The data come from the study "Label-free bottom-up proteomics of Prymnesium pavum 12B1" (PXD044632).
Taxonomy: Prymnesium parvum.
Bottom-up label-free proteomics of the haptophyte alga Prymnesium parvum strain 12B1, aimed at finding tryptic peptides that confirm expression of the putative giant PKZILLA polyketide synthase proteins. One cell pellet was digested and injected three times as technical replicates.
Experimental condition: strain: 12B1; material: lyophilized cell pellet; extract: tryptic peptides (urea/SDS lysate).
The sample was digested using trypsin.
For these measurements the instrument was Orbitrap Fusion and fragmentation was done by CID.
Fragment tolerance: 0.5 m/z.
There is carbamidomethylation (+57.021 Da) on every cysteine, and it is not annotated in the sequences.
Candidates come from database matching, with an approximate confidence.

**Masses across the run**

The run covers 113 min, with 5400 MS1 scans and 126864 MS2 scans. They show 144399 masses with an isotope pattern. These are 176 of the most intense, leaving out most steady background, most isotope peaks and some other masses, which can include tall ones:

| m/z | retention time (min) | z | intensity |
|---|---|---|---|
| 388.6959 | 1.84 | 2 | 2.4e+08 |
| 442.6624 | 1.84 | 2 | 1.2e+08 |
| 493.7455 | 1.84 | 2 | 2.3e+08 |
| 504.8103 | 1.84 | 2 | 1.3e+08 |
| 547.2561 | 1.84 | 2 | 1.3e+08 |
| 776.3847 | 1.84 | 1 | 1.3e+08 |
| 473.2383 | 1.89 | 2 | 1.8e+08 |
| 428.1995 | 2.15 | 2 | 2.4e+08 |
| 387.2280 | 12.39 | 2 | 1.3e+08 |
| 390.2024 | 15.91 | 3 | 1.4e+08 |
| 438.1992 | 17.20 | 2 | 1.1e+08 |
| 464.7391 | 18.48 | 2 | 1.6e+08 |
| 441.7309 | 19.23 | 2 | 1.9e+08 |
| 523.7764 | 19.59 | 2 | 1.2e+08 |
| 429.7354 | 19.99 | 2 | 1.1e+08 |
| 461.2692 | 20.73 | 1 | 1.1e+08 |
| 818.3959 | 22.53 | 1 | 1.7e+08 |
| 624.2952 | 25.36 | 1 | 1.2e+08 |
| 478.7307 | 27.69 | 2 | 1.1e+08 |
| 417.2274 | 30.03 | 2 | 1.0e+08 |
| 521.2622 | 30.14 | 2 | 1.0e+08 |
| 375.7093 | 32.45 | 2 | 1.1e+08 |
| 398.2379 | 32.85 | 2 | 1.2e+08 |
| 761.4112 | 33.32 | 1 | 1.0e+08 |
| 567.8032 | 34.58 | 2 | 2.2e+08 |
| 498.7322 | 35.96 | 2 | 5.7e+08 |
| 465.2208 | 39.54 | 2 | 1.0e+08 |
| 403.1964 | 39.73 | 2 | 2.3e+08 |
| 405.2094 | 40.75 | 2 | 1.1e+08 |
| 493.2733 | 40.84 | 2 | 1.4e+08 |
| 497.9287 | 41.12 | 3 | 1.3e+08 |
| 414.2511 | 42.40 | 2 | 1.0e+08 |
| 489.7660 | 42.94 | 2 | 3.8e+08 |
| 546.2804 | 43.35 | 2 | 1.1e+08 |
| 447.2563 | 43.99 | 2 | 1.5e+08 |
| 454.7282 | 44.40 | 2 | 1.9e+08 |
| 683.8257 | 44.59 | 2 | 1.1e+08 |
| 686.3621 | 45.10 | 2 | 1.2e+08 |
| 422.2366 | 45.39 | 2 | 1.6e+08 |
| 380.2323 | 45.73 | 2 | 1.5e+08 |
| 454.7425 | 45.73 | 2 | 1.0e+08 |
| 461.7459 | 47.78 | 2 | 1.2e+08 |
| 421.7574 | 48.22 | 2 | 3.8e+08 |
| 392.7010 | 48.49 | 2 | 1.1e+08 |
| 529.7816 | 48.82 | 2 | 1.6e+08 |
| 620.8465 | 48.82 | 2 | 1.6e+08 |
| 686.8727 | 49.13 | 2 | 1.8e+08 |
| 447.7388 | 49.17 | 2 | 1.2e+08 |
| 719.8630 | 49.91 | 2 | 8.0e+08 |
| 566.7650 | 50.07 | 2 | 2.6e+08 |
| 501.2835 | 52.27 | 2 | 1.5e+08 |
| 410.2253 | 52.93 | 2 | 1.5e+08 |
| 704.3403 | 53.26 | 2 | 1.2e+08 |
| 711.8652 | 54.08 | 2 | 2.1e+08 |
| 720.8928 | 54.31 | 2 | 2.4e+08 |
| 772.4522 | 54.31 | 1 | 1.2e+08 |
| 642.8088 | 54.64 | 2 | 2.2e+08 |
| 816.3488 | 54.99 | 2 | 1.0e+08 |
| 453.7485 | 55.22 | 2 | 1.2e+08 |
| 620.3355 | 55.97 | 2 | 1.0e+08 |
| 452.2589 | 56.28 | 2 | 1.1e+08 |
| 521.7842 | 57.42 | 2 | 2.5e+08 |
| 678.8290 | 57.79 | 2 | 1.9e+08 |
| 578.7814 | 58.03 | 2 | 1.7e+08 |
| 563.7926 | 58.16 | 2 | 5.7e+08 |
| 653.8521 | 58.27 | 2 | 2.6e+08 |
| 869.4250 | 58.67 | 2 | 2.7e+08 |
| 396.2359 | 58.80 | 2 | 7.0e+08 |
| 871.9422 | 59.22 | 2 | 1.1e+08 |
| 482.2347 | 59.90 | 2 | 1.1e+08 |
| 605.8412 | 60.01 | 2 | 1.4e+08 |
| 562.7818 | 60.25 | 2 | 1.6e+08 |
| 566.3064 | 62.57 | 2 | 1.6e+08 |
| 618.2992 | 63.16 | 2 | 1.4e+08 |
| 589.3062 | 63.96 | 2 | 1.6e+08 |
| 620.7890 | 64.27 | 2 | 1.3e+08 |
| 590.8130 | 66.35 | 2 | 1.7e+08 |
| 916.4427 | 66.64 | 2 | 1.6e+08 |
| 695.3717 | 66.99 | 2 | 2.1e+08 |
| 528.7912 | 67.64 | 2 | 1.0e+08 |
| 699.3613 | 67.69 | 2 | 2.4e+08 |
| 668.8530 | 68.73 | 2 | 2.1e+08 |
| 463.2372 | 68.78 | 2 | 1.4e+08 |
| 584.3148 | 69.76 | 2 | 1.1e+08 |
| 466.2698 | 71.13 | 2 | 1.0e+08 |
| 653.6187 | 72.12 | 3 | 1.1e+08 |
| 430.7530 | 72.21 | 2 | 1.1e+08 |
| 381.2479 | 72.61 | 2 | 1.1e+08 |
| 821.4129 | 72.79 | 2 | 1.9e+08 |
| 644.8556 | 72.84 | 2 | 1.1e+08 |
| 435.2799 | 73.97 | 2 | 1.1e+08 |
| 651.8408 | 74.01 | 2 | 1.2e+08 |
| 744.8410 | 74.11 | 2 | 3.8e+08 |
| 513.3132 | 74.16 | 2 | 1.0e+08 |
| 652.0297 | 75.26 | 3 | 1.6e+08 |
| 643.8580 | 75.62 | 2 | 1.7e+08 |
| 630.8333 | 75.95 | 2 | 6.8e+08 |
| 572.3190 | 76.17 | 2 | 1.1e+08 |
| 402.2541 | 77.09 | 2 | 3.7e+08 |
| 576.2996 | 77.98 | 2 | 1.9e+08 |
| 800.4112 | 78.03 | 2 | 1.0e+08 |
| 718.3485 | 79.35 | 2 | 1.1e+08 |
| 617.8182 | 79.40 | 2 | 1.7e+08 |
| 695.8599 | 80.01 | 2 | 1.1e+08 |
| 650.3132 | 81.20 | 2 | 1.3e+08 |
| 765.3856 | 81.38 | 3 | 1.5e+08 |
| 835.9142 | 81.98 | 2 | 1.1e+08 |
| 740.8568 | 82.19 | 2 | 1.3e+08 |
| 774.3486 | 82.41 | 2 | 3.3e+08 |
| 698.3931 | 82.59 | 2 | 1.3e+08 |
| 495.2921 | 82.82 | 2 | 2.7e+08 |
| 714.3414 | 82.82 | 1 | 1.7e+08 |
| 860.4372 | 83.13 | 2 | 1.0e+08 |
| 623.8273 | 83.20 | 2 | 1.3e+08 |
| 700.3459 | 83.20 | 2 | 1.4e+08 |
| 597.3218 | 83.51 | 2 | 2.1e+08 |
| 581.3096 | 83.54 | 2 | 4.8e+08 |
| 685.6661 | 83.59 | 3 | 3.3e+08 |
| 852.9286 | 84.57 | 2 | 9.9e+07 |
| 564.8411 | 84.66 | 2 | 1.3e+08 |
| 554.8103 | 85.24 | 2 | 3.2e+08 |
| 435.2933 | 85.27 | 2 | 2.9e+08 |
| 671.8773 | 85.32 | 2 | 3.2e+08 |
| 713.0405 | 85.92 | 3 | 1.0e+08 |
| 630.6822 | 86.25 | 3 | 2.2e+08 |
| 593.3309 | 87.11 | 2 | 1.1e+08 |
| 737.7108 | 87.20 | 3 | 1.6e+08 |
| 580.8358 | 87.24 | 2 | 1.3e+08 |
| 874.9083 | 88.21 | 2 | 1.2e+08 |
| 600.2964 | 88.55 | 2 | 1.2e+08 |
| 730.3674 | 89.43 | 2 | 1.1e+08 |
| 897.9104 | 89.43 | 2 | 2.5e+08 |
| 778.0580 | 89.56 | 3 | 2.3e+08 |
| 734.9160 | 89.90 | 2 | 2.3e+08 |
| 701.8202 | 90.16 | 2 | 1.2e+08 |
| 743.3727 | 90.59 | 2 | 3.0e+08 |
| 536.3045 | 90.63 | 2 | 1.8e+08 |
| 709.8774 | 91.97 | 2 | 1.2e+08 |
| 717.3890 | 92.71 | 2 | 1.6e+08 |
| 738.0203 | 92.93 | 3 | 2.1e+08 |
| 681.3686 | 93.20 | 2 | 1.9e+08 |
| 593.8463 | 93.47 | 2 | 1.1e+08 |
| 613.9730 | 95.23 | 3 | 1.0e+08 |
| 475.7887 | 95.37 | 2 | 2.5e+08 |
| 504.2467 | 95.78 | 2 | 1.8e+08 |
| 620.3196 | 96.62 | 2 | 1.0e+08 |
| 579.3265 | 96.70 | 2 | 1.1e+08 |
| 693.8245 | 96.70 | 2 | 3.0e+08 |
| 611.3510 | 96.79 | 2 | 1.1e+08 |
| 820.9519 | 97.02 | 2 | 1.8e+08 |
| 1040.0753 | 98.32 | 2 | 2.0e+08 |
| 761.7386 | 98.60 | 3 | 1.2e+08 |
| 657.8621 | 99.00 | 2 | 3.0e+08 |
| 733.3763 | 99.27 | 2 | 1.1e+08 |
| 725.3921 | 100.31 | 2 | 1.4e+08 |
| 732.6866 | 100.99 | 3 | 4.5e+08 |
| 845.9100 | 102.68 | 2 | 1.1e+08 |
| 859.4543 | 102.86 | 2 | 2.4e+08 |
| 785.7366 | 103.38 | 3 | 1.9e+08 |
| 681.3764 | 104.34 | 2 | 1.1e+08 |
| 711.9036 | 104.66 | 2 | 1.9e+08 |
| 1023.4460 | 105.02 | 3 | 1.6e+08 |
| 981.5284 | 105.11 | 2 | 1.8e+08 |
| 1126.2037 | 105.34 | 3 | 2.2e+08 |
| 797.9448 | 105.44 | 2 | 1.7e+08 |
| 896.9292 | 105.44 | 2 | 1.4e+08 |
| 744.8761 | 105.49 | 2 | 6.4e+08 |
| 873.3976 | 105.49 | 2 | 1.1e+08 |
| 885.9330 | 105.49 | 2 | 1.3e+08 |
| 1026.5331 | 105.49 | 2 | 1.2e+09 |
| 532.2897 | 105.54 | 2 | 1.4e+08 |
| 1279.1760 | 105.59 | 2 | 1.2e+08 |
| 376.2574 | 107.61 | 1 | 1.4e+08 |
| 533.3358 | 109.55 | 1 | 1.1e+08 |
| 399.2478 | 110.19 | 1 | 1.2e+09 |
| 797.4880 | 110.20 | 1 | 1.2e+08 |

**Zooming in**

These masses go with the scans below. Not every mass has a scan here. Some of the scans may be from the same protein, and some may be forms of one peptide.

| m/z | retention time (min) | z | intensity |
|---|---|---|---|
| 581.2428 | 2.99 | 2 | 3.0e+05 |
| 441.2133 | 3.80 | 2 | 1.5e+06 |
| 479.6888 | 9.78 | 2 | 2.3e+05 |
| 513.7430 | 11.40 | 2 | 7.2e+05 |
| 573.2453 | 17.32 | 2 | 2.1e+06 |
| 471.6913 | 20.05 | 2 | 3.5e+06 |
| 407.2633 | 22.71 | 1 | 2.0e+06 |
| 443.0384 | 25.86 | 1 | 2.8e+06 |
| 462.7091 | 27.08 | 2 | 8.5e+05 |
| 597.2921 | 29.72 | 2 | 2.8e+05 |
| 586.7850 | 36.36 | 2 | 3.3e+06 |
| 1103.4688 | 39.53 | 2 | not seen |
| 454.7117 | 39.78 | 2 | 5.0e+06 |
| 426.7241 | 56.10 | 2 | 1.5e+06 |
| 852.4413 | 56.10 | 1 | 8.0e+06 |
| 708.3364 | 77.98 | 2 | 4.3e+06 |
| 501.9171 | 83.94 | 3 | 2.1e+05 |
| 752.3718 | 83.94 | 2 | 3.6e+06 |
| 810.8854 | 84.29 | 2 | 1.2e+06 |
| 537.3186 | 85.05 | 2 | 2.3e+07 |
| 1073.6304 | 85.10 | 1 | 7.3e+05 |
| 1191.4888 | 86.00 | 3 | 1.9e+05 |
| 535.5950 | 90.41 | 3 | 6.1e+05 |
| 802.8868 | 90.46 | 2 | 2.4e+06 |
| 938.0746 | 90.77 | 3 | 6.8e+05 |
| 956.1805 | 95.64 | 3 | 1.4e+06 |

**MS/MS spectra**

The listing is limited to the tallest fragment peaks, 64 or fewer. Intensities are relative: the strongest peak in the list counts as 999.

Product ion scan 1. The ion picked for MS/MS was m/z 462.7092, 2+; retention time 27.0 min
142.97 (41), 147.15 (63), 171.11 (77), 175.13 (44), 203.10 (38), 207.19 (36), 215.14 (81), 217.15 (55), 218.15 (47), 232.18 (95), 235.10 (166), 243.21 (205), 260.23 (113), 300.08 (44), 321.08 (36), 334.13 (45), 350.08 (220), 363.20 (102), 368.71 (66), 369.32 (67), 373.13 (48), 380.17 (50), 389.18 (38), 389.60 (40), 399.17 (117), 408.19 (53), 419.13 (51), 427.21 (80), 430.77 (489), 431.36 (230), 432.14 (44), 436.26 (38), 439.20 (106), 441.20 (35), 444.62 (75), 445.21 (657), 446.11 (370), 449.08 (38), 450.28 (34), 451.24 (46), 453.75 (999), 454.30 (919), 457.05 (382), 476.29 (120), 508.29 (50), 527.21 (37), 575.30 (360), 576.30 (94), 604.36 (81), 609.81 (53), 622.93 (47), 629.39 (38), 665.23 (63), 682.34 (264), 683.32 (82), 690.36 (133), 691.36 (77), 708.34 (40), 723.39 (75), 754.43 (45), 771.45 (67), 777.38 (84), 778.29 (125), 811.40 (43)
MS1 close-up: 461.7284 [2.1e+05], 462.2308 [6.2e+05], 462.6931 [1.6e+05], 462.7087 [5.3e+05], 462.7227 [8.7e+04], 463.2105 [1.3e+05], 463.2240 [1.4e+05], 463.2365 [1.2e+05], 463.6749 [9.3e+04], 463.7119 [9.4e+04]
Peak annotations: 453.75 [precursor-H2O(2+)], 575.30 [y5], 350.08 [b3], 243.21 [y2-NH3], 235.10 [b2], 690.36 [y6], 778.29 [b7], 260.23 [y2], 576.30 [y5 isotope], 777.38 [y7], 691.36 [y6 isotope], 147.15 [y1], 665.23 [b6], 217.15 [b2-H2O], 419.13 [a4], 389.18 [y7(2+)]
Leading candidate: M(+15.99)SDPSMIK, probability 95%

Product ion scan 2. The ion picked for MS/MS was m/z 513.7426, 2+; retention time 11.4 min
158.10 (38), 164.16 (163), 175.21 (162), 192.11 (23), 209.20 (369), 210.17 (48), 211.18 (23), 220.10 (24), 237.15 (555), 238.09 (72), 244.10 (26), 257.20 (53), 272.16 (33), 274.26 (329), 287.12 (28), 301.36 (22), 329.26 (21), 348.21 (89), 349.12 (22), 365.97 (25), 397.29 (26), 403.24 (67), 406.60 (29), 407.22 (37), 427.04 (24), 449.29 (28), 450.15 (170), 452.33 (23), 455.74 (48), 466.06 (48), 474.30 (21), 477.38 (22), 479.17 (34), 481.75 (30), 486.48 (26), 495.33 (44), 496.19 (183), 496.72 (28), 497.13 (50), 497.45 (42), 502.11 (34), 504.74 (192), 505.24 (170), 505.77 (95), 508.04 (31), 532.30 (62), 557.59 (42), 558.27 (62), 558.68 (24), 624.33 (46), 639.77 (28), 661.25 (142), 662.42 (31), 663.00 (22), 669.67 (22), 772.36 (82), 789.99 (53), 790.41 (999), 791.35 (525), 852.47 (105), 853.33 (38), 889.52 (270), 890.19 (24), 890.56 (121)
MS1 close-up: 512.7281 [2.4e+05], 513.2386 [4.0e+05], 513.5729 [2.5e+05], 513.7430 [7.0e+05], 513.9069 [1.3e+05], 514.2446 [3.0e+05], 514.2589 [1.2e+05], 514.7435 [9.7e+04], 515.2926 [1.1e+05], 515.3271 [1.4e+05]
Peak annotations: 790.41 [y6], 237.15 [b2], 791.35 [y6 isotope], 209.20 [a2], 889.52 [y7], 504.74 [precursor-H2O(2+)], 175.21 [y1], 661.25 [y5], 852.47 [b7], 348.21 [b3-H2O], 772.36 [y6-H2O], 403.24 [y3], 532.30 [y4], 624.33 [b5], 495.33 [b4], 853.33 [b7 isotope], 158.10 [y1-NH3], 662.42 [y5 isotope], 287.12 [y2-NH3], 477.38 [b4-H2O]
Leading candidate: HVEEEVER, probability 99%

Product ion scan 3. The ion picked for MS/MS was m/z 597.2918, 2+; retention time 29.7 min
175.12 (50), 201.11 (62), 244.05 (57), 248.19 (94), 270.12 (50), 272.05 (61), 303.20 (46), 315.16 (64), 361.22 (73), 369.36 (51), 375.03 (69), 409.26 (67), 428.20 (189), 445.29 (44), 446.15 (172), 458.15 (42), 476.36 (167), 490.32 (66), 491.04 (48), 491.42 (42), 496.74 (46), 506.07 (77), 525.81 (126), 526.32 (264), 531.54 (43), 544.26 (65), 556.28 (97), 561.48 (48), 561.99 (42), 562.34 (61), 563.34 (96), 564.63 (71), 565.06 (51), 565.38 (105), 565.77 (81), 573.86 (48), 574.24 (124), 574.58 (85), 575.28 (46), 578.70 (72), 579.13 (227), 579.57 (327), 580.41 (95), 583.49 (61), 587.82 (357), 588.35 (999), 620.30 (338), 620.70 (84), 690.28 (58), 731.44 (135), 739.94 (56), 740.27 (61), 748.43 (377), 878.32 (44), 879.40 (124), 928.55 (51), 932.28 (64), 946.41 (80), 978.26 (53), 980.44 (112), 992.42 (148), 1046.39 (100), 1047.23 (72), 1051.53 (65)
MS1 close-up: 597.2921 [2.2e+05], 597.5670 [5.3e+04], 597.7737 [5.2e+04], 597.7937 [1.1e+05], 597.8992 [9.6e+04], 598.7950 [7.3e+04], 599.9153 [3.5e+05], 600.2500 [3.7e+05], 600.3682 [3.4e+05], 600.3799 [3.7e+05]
Peak annotations: 588.35 [precursor-H2O(2+)], 748.43 [y7], 620.30 [y6], 526.32 [y10(2+)], 428.20 [b5-H2O], 446.15 [b5], 476.36 [y4], 731.44 [y7-NH3], 879.40 [y8], 574.24 [b6], 980.44 [y9], 556.28 [b6-H2O], 563.34 [y5], 248.19 [y2], 946.41 [b10], 361.22 [y3], 1051.53 [y10], 315.16 [b4], 928.55 [b10-H2O], 561.99 [y11(2+)]
Leading candidate: AAATMQGSDITK, probability 99%

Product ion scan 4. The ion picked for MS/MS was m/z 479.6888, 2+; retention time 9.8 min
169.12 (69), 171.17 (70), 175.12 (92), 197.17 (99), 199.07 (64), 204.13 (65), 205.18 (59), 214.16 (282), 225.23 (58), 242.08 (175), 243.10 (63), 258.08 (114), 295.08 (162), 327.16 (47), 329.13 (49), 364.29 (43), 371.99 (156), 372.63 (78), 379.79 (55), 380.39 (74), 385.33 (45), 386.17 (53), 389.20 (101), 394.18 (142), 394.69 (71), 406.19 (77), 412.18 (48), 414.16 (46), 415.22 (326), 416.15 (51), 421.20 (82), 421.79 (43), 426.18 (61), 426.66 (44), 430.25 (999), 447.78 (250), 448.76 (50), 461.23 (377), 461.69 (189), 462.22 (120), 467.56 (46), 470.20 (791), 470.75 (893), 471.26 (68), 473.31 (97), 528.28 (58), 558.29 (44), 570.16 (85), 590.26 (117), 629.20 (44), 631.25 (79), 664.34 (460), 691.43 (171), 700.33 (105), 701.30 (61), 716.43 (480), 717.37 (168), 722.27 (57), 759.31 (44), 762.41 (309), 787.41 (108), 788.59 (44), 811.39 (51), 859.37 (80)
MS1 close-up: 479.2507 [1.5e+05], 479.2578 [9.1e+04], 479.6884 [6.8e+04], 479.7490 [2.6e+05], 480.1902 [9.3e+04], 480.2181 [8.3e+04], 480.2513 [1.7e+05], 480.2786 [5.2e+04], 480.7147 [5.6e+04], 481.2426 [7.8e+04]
Peak annotations: 470.75 [precursor-H2O(2+)], 664.34 [y6], 295.08 [b2], 389.20 [y4], 570.16 [b4], 204.13 [y2], 811.39 [y7]
Leading candidate: FM(+15.99)CDQGGK, probability 95%

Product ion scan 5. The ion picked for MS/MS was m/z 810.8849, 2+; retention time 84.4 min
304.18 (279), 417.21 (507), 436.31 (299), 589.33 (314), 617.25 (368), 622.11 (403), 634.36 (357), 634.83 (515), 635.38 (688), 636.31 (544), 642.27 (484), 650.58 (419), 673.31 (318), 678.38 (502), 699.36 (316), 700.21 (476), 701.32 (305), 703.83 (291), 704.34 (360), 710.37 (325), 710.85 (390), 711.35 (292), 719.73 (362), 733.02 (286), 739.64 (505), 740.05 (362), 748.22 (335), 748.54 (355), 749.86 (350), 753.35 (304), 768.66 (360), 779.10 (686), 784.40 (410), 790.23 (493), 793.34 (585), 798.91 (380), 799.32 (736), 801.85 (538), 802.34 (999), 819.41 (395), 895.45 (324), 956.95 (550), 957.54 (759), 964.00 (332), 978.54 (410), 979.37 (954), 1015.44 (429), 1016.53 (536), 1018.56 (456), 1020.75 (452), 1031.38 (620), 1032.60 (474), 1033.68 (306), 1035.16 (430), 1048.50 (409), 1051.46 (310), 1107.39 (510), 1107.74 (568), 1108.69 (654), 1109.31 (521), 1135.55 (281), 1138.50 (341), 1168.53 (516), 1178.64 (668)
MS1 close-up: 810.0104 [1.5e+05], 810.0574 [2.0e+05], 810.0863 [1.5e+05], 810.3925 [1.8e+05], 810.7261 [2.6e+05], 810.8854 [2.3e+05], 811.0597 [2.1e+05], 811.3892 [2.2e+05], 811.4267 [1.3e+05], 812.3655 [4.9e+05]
Peak annotations: 979.37 [y8], 635.38 [y5], 1178.64 [y11], 1107.74 [y10], 801.85 [precursor-H2O(2+)], 417.21 [y3], 642.27 [b7], 819.41 [y7], 748.54 [y6], 304.18 [y2]
Leading candidate: IAEEAGACAIM(+15.99)ALER, probability 99%

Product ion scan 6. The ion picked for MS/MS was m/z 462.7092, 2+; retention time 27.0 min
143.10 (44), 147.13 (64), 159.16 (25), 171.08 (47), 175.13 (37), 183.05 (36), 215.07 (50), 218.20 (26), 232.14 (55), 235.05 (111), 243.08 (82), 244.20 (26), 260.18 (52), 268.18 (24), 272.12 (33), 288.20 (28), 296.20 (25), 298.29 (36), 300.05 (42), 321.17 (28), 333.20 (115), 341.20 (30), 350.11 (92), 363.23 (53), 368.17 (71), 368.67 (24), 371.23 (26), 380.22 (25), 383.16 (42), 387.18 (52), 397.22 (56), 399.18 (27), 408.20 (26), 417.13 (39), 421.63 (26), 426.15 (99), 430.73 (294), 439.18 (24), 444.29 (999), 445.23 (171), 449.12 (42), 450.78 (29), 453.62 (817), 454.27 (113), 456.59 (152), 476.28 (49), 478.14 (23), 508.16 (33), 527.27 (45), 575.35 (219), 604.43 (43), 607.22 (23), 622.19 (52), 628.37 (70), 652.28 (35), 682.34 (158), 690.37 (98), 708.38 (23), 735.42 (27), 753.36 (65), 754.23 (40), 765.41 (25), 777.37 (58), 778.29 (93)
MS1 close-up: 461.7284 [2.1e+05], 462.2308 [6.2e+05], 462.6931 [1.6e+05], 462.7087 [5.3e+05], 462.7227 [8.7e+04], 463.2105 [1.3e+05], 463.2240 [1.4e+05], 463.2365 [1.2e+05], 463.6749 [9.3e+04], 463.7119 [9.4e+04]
The same precursor as scan 1 and at about the same time. Recurring here: scan 1's b2, b3, b7, y1, y2, y5, y6 and y7.
Peak annotations: 453.62 [precursor-H2O(2+)], 575.35 [y5], 235.05 [b2], 690.37 [y6], 778.29 [b7], 350.11 [b3], 243.08 [y2-NH3], 147.13 [y1], 777.37 [y7], 260.18 [y2]
Leading candidate: M(+15.99)SDPSMIK, probability 99%

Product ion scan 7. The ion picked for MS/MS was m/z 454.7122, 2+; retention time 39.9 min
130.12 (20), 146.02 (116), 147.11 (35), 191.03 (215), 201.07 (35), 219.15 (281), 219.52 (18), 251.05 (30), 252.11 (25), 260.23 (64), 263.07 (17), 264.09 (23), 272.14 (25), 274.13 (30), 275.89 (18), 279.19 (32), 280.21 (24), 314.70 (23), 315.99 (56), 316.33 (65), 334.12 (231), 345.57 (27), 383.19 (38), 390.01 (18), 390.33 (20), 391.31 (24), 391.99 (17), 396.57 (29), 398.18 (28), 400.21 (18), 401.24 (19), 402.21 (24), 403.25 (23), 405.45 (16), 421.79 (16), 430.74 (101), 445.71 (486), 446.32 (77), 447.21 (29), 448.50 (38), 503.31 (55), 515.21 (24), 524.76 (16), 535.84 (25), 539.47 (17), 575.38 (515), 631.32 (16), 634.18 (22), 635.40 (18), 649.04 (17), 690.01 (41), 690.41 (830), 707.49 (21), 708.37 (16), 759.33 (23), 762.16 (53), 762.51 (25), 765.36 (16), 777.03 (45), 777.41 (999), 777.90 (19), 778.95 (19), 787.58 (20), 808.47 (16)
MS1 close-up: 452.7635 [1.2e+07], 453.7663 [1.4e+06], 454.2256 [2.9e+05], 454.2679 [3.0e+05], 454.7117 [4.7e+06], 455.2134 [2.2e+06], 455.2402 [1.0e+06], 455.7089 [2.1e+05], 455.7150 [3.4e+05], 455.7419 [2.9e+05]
Compared with scan 1, this peptide measures about 15.99 Da lighter. Shared peaks include that scan's y2, y5, y6 and y7. Moved by the same mass: that scan's b2 to 219.15, b3 to 334.12, b7 to 762.51.
Peak annotations: 777.41 [y7], 690.41 [y6], 575.38 [y5], 445.71 [precursor-H2O(2+)], 219.15 [b2], 334.12 [b3], 191.03 [a2], 260.23 [y2], 315.99 [b3-H2O], 201.07 [b2-H2O], 762.51 [b7], 391.31 [y3], 759.33 [y7-H2O]
Leading candidate: MSDPSMIK, probability 99%

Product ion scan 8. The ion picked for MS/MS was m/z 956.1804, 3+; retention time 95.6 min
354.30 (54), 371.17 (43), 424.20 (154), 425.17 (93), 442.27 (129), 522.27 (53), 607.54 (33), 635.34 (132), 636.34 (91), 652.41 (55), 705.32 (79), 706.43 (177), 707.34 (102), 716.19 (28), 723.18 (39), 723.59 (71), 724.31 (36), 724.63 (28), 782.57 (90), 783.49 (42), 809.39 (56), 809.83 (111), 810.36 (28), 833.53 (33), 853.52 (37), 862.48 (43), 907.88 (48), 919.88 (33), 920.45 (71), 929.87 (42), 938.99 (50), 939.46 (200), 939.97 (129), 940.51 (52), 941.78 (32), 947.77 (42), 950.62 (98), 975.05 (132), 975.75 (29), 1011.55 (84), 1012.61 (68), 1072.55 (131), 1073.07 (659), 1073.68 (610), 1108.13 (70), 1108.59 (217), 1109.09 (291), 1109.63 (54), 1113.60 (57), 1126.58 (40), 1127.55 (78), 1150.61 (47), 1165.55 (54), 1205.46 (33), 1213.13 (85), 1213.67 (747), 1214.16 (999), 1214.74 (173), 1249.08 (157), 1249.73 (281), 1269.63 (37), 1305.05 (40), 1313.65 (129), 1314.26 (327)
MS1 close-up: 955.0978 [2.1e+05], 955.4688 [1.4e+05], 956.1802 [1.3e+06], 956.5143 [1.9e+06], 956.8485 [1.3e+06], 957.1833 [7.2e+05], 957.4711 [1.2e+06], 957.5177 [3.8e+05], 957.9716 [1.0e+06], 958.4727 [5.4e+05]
Peak annotations: 1073.07 [y22(2+)], 939.46 [y19(2+)], 706.43 [b7-NH3], 1249.08 [y26(2+)], 424.20 [b4-H2O], 635.34 [b6-NH3], 1313.65 [y27(2+)], 442.27 [b4], 707.34 [b7-NH3 isotope], 950.62 [precursor-H2O(3+)], 782.57 [y8], 1213.13 [y25(2+)], 1011.55 [y11], 705.32 [b7-H2O], 723.59 [b7], 1108.13 [y23(2+)], 1012.61 [y11 isotope], 652.41 [b6], 522.27 [b5-NH3], 783.49 [y8 isotope], 1126.58 [y12], 853.52 [y9]
Leading candidate: QLEAPIAPVAPVGRPEDDASAPLALAAAR, probability 90%

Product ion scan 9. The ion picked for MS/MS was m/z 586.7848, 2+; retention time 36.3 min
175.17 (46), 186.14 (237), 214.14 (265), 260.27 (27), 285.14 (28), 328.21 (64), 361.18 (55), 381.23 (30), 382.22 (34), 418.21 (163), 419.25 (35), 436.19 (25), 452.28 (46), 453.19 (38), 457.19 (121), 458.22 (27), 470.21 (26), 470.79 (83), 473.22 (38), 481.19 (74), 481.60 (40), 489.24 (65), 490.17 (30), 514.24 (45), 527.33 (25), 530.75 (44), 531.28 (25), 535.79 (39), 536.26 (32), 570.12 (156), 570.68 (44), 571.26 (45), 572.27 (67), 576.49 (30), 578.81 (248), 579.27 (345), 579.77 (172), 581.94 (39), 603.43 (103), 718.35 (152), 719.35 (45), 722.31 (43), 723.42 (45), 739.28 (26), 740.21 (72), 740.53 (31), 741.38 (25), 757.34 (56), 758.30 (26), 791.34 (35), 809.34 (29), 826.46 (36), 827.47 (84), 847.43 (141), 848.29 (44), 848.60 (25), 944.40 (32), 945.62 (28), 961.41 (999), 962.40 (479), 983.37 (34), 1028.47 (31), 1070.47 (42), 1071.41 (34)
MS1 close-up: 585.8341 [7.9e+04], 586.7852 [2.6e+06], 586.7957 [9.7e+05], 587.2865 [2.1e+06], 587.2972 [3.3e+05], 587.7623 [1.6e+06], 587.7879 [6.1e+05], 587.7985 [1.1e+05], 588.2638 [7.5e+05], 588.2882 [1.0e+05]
Peak annotations: none made
Leading candidate: unknown

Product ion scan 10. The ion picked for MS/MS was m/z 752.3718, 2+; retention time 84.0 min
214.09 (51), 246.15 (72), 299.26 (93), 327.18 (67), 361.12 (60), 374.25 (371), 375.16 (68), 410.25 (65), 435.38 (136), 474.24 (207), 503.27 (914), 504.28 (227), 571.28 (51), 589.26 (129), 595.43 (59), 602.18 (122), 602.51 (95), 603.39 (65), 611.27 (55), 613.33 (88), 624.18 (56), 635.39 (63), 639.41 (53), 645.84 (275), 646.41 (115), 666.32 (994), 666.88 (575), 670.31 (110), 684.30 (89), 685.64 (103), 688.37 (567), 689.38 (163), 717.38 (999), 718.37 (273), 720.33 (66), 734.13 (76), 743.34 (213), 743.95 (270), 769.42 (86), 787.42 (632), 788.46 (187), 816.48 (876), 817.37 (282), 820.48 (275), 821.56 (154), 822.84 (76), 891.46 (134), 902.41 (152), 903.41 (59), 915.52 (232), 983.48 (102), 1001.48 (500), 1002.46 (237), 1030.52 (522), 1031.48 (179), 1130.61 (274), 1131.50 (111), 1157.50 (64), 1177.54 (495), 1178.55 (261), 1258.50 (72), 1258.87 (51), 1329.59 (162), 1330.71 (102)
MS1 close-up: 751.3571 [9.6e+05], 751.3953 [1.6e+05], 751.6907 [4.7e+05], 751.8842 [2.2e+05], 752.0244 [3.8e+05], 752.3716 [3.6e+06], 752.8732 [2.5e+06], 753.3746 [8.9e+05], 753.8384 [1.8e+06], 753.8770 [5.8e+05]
Peak annotations: 717.38 [y6], 503.27 [y4], 816.48 [y7], 787.42 [b8], 688.37 [b7], 1030.52 [y9], 1001.48 [b10], 1177.54 [y10], 374.25 [y3], 817.37 [y7 isotope], 645.84 [y11(2+)], 1130.61 [b11], 718.37 [y6 isotope], 1178.55 [y10 isotope], 1002.46 [b10 isotope], 915.52 [y8], 504.28 [y4 isotope], 743.34 [precursor-H2O(2+)], 474.24 [b5], 788.46 [b8 isotope], 1031.48 [y9 isotope], 689.38 [b7 isotope], 1329.59 [b13], 902.41 [b9], 589.26 [b6], 1131.50 [b11 isotope], 670.31 [b7-H2O], 983.48 [b10-H2O], 1330.71 [b13 isotope], 602.51 [y5], 299.26 [a4], 769.42 [b8-H2O], 246.15 [y2], 1258.50 [b12], 375.16 [y3 isotope], 327.18 [b4], 903.41 [b9 isotope], 571.28 [b6-H2O], 214.09 [b3]
Leading candidate: GGVIM(+15.99)DVVDVEQAR, probability 99%

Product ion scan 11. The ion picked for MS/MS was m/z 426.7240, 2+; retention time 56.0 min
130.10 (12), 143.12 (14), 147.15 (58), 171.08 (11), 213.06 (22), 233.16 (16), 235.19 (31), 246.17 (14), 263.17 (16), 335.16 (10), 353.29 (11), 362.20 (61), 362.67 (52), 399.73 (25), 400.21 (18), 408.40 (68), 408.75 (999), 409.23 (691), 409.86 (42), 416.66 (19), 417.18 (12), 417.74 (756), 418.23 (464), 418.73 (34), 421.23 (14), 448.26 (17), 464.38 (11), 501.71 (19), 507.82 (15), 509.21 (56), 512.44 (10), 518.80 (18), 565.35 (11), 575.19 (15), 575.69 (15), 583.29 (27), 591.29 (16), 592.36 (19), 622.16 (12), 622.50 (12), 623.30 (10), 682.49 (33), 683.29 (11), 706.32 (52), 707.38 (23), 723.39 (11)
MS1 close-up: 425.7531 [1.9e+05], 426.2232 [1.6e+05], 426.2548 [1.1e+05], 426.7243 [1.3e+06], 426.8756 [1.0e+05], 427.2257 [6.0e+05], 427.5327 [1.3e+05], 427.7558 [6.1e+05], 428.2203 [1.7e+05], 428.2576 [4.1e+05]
Peak annotations: 417.74 [precursor-H2O(2+)], 362.20 [y7(2+)], 147.15 [y1], 213.06 [b2-H2O]
Leading candidate: (+42.01)-STGTFAVK, probability 98%

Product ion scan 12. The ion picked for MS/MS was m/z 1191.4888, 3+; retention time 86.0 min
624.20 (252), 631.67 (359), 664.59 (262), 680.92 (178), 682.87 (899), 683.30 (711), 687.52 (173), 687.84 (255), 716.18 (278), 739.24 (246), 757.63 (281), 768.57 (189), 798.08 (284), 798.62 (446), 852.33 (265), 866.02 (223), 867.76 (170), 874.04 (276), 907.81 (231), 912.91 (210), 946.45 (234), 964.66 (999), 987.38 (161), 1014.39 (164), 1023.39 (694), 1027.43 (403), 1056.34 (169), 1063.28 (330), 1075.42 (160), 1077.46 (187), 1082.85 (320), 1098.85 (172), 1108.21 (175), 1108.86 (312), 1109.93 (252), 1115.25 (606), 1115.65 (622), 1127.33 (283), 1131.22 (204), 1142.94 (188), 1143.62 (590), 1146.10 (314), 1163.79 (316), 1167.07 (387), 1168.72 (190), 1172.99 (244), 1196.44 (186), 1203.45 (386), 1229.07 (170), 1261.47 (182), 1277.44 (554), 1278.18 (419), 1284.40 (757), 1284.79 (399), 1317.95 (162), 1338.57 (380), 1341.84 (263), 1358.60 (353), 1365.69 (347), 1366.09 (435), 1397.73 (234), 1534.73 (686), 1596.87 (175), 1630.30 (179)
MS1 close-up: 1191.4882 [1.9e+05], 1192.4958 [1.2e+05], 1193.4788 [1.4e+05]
Peak annotations: none made
Leading candidate: unidentified

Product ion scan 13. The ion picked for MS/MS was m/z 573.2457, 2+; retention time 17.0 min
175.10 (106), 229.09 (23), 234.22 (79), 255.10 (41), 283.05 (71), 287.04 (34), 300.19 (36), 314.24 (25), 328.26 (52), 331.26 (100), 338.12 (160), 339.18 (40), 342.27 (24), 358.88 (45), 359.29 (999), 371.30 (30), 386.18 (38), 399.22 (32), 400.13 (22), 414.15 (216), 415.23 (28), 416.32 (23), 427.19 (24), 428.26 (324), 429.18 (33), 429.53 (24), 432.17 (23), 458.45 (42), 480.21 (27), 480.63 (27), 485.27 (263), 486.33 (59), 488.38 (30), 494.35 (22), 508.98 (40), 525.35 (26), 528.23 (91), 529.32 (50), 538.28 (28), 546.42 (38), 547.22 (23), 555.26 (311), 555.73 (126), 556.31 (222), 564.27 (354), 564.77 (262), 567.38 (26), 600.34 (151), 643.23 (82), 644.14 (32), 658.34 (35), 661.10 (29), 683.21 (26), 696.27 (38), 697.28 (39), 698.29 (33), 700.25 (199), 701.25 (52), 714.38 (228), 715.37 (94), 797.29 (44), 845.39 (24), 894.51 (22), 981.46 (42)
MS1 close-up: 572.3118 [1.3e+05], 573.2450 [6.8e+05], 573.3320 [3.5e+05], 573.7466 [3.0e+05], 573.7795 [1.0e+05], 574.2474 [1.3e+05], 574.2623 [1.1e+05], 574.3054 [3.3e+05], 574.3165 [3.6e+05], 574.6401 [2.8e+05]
Peak annotations: 564.27 [precursor-H2O(2+)], 428.26 [y4], 485.27 [y5], 714.38 [y7], 414.15 [b5-H2O], 700.25 [b8-H2O], 600.34 [y6], 331.26 [y3], 715.37 [y7 isotope], 528.23 [b6-H2O], 643.23 [b7-H2O], 234.22 [y2], 283.05 [b4-H2O], 486.33 [y5 isotope], 797.29 [b9-H2O], 981.46 [b11-H2O], 696.27 [y7-H2O], 429.18 [y4 isotope], 415.23 [b5-H2O isotope], 480.21 [y10(2+)], 314.24 [y3-NH3], 845.39 [y8], 432.17 [b5]
Leading candidate: EGGGMNDGPPSK, probability 99%

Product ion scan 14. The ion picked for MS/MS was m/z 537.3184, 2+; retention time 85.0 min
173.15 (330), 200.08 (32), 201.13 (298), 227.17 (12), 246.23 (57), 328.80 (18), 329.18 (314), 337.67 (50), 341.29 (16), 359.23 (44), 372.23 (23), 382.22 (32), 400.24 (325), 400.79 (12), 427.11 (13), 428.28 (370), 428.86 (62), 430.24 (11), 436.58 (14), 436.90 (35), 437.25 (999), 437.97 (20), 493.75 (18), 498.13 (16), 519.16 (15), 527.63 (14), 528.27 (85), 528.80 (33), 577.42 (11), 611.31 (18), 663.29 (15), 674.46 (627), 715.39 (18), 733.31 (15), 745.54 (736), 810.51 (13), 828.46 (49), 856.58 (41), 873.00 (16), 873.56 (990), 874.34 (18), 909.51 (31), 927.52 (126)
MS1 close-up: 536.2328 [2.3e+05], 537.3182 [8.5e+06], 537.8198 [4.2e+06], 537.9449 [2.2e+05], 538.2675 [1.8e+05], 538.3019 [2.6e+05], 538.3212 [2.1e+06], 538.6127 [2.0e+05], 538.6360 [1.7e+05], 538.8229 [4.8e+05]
Peak annotations: 437.25 [y8(2+)], 873.56 [y8], 745.54 [y7], 674.46 [y6], 173.15 [a2], 400.24 [b4], 329.18 [b3], 201.13 [b2], 927.52 [b9], 528.27 [precursor-H2O(2+)], 246.23 [y2], 337.67 [y6(2+)], 828.46 [b8], 359.23 [y3], 856.58 [y8-NH3], 382.22 [b4-H2O], 909.51 [b9-H2O], 372.23 [a4], 715.39 [b7]
Leading candidate: SIQAPFALVK, probability 99%

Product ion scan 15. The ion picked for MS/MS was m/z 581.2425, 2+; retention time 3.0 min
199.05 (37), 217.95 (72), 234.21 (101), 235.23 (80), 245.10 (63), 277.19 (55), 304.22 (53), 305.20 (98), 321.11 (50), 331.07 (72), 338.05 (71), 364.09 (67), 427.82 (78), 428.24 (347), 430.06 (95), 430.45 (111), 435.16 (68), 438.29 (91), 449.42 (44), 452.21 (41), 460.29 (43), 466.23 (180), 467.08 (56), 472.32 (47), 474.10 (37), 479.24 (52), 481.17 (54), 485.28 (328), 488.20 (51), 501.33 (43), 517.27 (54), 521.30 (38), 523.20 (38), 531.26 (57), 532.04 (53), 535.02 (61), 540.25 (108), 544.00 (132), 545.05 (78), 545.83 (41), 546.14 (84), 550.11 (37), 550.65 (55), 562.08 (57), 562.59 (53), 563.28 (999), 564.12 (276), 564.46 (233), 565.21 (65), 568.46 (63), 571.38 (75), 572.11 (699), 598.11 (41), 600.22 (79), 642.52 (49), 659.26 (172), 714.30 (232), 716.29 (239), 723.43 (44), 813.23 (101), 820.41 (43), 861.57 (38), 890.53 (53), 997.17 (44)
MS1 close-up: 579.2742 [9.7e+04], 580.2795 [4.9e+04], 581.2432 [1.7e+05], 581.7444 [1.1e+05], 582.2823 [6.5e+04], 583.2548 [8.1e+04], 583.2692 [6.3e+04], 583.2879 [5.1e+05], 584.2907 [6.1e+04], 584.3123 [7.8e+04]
Against scan 13, the neutral mass is about 15.99 Da heavier. Shared peaks include scan 13's y2, y3, y4, y5, y6 and y7. Moved by the same mass, divided by the ion's charge: that scan's y10(2+) to 488.20.
Peak annotations: 572.11 [precursor-H2O(2+)], 428.24 [y4], 485.28 [y5], 716.29 [b8-H2O], 714.30 [y7], 659.26 [b7-H2O], 234.21 [y2], 813.23 [b9-H2O], 430.06 [b5-H2O], 600.22 [y6], 331.07 [y3], 562.08 [b6], 488.20 [y10(2+)]
Leading candidate: EGGGM(+15.99)NDGPPSK, probability 99%

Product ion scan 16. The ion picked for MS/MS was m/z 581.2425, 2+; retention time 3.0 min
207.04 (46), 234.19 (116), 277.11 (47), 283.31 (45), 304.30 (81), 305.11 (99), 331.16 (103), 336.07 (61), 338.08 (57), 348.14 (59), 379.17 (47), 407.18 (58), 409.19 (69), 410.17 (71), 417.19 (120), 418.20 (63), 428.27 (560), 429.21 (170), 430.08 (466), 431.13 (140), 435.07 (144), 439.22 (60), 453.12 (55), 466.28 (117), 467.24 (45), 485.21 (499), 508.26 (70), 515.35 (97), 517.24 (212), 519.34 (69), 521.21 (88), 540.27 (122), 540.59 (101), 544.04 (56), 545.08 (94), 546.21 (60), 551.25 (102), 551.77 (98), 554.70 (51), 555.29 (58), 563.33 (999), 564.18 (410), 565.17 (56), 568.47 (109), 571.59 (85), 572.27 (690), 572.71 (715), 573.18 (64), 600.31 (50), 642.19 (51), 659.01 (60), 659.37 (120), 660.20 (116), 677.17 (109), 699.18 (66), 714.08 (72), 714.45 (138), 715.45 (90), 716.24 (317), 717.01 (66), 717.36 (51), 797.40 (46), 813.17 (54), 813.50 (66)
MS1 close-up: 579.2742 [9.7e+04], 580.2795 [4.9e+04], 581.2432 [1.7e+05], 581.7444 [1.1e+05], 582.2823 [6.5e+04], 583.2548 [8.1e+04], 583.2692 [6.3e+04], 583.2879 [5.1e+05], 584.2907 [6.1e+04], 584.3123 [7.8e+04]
Same precursor as scan 15 and at about the same time. Recurring here: scan 15's y2, y3, y4, y5, y6 and y7.
Peak annotations: 572.71 [precursor-H2O(2+)], 428.27 [y4], 485.21 [y5], 430.08 [b5-H2O], 716.24 [b8-H2O], 429.21 [y4 isotope], 431.13 [b5-H2O isotope], 714.45 [y7], 234.19 [y2], 677.17 [b7], 331.16 [y3], 545.08 [b6-NH3], 410.17 [y4-H2O], 600.31 [y6]
Leading candidate: EGGGM(+15.99)NDGPPSK, probability 99%

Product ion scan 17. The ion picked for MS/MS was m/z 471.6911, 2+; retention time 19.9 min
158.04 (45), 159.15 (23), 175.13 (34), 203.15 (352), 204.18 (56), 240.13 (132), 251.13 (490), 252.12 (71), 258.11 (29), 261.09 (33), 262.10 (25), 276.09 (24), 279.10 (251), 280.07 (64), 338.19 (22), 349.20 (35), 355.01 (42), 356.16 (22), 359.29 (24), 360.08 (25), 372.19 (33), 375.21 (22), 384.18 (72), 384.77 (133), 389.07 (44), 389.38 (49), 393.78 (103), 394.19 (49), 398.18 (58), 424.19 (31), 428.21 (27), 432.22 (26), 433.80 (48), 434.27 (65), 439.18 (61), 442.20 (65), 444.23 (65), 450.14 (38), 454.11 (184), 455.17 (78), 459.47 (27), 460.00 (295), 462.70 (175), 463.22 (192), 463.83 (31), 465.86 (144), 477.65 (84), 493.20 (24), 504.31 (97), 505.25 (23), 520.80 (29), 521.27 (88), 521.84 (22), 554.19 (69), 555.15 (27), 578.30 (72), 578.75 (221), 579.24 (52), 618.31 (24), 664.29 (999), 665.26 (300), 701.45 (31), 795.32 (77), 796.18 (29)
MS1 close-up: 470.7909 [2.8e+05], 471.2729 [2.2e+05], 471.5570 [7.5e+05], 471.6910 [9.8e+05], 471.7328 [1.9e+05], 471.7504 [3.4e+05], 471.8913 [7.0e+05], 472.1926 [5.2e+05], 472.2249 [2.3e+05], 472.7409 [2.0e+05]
Against scan 4, the neutral mass is about 16.00 Da lighter. Recurring here: that scan's y2 and y6. Shifted by that mass: that scan's b2 to 279.10, b4 to 554.19, y7 to 795.32.
Peak annotations: 664.29 [y6], 251.13 [a2], 665.26 [y6 isotope], 279.10 [b2], 462.70 [precursor-H2O(2+)], 504.31 [y5], 795.32 [y7], 554.19 [b4], 439.18 [b3], 204.18 [y2], 372.19 [y4-NH3], 555.15 [b4 isotope], 505.25 [y5 isotope]
Leading candidate: FMCDQGGK, probability 99%

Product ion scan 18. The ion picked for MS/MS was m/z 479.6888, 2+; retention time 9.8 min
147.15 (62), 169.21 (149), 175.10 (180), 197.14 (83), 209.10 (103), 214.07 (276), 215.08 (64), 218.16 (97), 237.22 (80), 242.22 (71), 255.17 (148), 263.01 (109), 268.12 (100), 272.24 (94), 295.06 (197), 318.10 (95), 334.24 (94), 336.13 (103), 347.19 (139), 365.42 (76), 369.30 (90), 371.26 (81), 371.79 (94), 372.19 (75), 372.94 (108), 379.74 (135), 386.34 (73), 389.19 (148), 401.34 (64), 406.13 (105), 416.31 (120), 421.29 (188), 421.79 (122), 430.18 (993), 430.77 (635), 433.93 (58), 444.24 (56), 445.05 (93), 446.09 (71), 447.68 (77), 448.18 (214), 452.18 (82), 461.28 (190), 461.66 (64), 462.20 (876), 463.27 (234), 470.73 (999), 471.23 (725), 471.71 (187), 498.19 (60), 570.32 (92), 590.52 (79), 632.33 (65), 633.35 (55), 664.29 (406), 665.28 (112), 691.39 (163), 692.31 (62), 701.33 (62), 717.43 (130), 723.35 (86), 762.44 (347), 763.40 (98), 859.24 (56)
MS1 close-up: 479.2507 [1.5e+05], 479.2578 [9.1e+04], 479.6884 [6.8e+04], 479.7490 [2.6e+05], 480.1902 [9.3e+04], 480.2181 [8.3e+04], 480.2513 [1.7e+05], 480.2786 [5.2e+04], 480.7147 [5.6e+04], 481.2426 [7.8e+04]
The same precursor as scan 4 and at about the same time. The peaks in common include scan 4's b2, b4, y4 and y6.
Peak annotations: 470.73 [precursor-H2O(2+)], 664.29 [y6], 295.06 [b2], 389.19 [y4], 665.28 [y6 isotope], 406.13 [y7(2+)], 570.32 [b4], 147.15 [y1]
Leading candidate: FM(+15.99)CDQGGK, probability 99%

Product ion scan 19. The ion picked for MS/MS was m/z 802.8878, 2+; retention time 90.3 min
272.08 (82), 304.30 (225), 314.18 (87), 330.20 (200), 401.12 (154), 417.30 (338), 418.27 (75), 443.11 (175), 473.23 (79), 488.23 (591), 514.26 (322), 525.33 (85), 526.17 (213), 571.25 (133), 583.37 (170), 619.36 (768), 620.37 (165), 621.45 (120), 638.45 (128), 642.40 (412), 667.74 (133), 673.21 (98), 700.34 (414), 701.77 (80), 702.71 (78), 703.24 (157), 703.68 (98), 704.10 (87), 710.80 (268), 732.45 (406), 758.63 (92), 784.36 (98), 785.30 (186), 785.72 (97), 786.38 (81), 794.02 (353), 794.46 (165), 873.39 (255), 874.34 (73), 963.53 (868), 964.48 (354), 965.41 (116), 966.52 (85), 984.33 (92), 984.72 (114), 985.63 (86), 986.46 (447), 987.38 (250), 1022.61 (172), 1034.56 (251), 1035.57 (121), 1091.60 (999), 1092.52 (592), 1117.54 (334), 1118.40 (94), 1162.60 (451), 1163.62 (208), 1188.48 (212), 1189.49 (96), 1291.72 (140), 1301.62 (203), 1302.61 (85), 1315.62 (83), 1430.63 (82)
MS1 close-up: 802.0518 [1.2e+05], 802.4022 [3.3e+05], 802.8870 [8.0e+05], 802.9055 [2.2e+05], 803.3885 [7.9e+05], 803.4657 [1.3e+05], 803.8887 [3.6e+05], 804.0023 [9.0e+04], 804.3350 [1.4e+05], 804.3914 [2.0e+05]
Relative to scan 5, this peptide measures about 15.99 Da lighter. The peaks in common include scan 5's b7, y2 and y3. Shifted by that mass: scan 5's y5 to 619.36, y6 to 732.45, y8 to 963.53, y10 to 1091.60, y11 to 1162.60.
Peak annotations: 1091.60 [y10], 963.53 [y8], 619.36 [y5], 1092.52 [y10 isotope], 488.23 [y4], 1162.60 [y11], 986.46 [b10], 642.40 [b7], 732.45 [y6], 964.48 [y8 isotope], 794.02 [precursor-H2O(2+)], 417.30 [y3], 1117.54 [b11], 514.26 [b5], 710.80 [y13(2+)], 873.39 [b9], 1034.56 [y9], 987.38 [b10 isotope], 304.30 [y2], 1188.48 [b12], 1163.62 [y11 isotope], 1301.62 [b13], 443.11 [b4], 620.37 [y5 isotope], 1291.72 [y12], 571.25 [b6], 1035.57 [y9 isotope], 784.36 [b8-H2O], 1189.49 [b12 isotope], 1118.40 [b11 isotope], 314.18 [b3], 1302.61 [b13 isotope], 1430.63 [b14], 701.77 [y13-H2O(2+)], 473.23 [y8-H2O(2+)], 418.27 [y3 isotope], 874.34 [b9 isotope]
Leading candidate: IAEEAGACAIMALER, probability 99%

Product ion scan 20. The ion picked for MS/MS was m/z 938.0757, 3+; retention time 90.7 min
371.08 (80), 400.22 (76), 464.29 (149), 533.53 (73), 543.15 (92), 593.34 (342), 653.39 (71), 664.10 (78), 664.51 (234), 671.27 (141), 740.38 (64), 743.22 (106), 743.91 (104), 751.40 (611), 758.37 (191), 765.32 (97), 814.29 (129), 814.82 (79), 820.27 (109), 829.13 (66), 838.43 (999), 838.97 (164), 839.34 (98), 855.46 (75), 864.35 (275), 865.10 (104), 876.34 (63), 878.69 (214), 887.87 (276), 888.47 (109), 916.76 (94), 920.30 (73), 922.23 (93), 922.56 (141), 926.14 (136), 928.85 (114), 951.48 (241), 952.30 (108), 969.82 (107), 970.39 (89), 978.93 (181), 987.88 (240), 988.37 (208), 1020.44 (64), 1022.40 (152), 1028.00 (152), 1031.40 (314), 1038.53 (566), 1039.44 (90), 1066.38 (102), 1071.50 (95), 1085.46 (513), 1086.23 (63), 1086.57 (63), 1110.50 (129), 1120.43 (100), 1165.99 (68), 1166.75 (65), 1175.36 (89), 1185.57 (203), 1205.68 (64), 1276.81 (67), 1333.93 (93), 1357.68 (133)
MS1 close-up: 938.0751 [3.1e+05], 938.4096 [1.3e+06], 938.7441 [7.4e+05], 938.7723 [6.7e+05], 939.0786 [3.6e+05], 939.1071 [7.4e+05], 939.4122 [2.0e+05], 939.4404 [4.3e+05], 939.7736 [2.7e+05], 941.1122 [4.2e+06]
Peak annotations: 838.43 [y8], 751.40 [y7], 1038.53 [y10], 1085.46 [b10], 593.34 [y5], 1031.40 [b20(2+)], 887.87 [b17(2+)], 864.35 [y17(2+)], 951.48 [y9], 987.88 [b19(2+)], 1185.57 [y11], 758.37 [b7], 1028.00 [y20(2+)], 464.29 [y4], 671.27 [b6 or b13(2+)], 1357.68 [y13], 814.29 [b16(2+)], 1110.50 [b22(2+)], 952.30 [y9 isotope], 765.32 [y15(2+)], 1071.50 [y21(2+)], 922.23 [y18(2+)], 1333.93 [b26(2+)], 1039.44 [y10 isotope], 970.39 [b9], 1175.36 [b23(2+)], 855.46 [b8], 653.39 [b6-H2O], 1165.99 [b23-H2O(2+)], 740.38 [b7-H2O], 1020.44 [y10-H2O]
Leading candidate: AFHVSESPDDPTGDGDFSLSSAEGM(+15.99)LK, probability 99%

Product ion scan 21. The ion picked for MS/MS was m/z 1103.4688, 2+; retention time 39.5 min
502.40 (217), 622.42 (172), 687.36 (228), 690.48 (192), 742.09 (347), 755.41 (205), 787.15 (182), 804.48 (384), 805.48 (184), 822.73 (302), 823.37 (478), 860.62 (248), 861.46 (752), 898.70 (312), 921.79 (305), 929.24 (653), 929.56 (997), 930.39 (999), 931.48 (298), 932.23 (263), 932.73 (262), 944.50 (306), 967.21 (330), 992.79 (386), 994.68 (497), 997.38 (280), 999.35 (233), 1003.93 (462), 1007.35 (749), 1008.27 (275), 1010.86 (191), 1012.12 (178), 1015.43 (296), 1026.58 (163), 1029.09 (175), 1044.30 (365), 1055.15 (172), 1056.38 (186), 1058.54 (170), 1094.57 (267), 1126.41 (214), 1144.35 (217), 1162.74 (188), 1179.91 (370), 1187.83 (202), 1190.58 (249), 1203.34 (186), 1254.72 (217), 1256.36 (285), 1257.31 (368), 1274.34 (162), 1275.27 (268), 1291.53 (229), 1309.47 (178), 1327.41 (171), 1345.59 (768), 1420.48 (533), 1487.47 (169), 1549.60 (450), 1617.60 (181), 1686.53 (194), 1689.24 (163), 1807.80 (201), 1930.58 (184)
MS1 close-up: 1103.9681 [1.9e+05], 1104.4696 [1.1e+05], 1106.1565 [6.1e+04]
Peak annotations: 1345.59 [b13], 861.46 [y9], 1420.48 [y14], 1003.93 [y20(2+)], 1549.60 [y15], 804.48 [y8], 1044.30 [b10], 1015.43 [y11-H2O], 1256.36 [b12-H2O], 1094.57 [precursor-H2O(2+)], 932.23 [y10], 1291.53 [y13], 502.40 [y4], 1807.80 [y17], 1686.53 [b18-H2O], 690.48 [y6], 1162.74 [y12], 1930.58 [b20], 805.48 [y8 isotope], 1617.60 [b17], 1327.41 [b13-H2O], 1026.58 [b10-H2O], 1274.34 [b12]
Leading candidate: AQAGAEEEEEETAGGGTSPETR, probability 99%

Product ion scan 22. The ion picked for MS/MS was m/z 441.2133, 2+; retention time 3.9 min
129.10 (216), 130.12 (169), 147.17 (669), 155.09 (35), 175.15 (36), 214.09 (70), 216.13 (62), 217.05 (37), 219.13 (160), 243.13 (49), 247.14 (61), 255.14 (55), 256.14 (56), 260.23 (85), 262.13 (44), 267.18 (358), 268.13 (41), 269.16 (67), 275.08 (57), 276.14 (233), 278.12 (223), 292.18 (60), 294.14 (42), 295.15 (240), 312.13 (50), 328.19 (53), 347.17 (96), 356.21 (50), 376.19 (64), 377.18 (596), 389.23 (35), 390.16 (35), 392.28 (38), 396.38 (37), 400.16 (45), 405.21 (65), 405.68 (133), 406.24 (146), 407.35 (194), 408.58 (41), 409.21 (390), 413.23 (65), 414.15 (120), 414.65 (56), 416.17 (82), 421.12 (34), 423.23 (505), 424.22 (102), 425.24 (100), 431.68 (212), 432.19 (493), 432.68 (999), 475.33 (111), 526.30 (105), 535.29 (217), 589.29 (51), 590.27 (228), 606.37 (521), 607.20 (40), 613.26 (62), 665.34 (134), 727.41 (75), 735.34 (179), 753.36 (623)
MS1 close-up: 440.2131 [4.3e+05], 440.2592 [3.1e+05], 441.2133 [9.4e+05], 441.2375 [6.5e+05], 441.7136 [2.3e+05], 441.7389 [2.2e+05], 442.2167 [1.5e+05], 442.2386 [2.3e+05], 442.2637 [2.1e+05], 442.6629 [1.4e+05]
Peak annotations: 432.68 [precursor-H2O(2+)], 147.17 [y1], 753.36 [y6], 377.18 [y6(2+)], 606.37 [y5], 276.14 [b3], 535.29 [y4], 129.10 [b2], 407.35 [y3], 735.34 [b7], 405.68 [y7(2+)], 475.33 [b5], 347.17 [b4], 260.23 [y2], 589.29 [y5-NH3], 243.13 [y2-NH3], 607.20 [y5 isotope], 390.16 [y3-NH3], 389.23 [y3-H2O]
Leading candidate: AGM(+15.99)AQM(+15.99)LK, probability 99%

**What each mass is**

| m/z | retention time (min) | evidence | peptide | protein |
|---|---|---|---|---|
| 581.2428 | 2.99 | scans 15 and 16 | EGGGM(+15.99)NDGPPSK | pyridoxal 5'-phosphate synthase (glutamine hydrolyzing) (A0AB34J3T8) |
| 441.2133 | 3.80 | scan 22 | AGM(+15.99)AQM(+15.99)LK | pyridoxal 5'-phosphate synthase (glutamine hydrolyzing) (A0AB34J3T8) |
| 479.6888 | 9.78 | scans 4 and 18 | FM(+15.99)CDQGGK | Redoxin domain-containing protein (A0AB34JEZ0) |
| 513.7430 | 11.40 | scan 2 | HVEEEVER | Ribosome silencing factor (A0AB34IJJ9) |
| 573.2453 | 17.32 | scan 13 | EGGGMNDGPPSK | pyridoxal 5'-phosphate synthase (glutamine hydrolyzing) (A0AB34J3T8) |
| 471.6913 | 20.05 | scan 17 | FMCDQGGK | Redoxin domain-containing protein (A0AB34JEZ0) |
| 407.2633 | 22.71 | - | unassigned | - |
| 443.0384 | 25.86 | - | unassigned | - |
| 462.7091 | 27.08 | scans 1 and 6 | M(+15.99)SDPSMIK | pyridoxal 5'-phosphate synthase (glutamine hydrolyzing) (A0AB34J3T8) |
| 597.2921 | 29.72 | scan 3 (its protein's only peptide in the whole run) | AAATMQGSDITK | J domain-containing protein (A0AB34ITP5) (rests on one peptide) |
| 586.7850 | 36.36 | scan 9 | unassigned | - |
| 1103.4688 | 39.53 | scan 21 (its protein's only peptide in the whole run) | AQAGAEEEEEETAGGGTSPETR | Major facilitator superfamily (MFS) profile domain-containing protein (A0AB34JC76) (rests on one peptide) |
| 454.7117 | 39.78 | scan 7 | MSDPSMIK | pyridoxal 5'-phosphate synthase (glutamine hydrolyzing) (A0AB34J3T8) |
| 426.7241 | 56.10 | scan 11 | (+42.01)-STGTFAVK | pyridoxal 5'-phosphate synthase (glutamine hydrolyzing) (A0AB34J3T8) |
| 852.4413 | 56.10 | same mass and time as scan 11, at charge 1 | (+42.01)-STGTFAVK | pyridoxal 5'-phosphate synthase (glutamine hydrolyzing) (A0AB34J3T8) |
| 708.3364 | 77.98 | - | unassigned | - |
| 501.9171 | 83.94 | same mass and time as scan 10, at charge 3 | GGVIM(+15.99)DVVDVEQAR | pyridoxal 5'-phosphate synthase (glutamine hydrolyzing) (A0AB34J3T8) |
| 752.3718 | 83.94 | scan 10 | GGVIM(+15.99)DVVDVEQAR | pyridoxal 5'-phosphate synthase (glutamine hydrolyzing) (A0AB34J3T8) |
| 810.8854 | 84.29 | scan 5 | IAEEAGACAIM(+15.99)ALER | pyridoxal 5'-phosphate synthase (glutamine hydrolyzing) (A0AB34J3T8) |
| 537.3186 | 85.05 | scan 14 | SIQAPFALVK | pyridoxal 5'-phosphate synthase (glutamine hydrolyzing) (A0AB34J3T8) |
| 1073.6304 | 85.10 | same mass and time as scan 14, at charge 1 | SIQAPFALVK | pyridoxal 5'-phosphate synthase (glutamine hydrolyzing) (A0AB34J3T8) |
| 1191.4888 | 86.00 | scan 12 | unassigned | - |
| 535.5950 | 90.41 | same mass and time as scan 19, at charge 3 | IAEEAGACAIMALER | pyridoxal 5'-phosphate synthase (glutamine hydrolyzing) (A0AB34J3T8) |
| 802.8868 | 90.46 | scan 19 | IAEEAGACAIMALER | pyridoxal 5'-phosphate synthase (glutamine hydrolyzing) (A0AB34J3T8) |
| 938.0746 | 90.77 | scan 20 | AFHVSESPDDPTGDGDFSLSSAEGM(+15.99)LK | Redoxin domain-containing protein (A0AB34JEZ0) |
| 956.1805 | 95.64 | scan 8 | QLEAPIAPVAPVGRPEDDASAPLALAAAR | Ribosome silencing factor (A0AB34IJJ9) |

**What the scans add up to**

- Scans 1, 5, 6, 7, 10, 11, 13, 14, 15, 16, 19 and 22: 7 peptides of pyridoxal 5'-phosphate synthase (glutamine hydrolyzing) (AB1Y20_006177, A0AB34J3T8). These scans cover residues 21-65, 79-86, 206-215 and 309-320 of its 328 residues.
- Scans 2 and 8: 2 peptides of Ribosome silencing factor (AB1Y20_011833, A0AB34IJJ9). These scans cover residues 51-79 and 121-128 of its 357 residues.
- Scans 4, 17, 18 and 20: 2 peptides of Redoxin domain-containing protein (AB1Y20_023304, A0AB34JEZ0). These scans cover residues 105-112 and 149-175 of its 177 residues.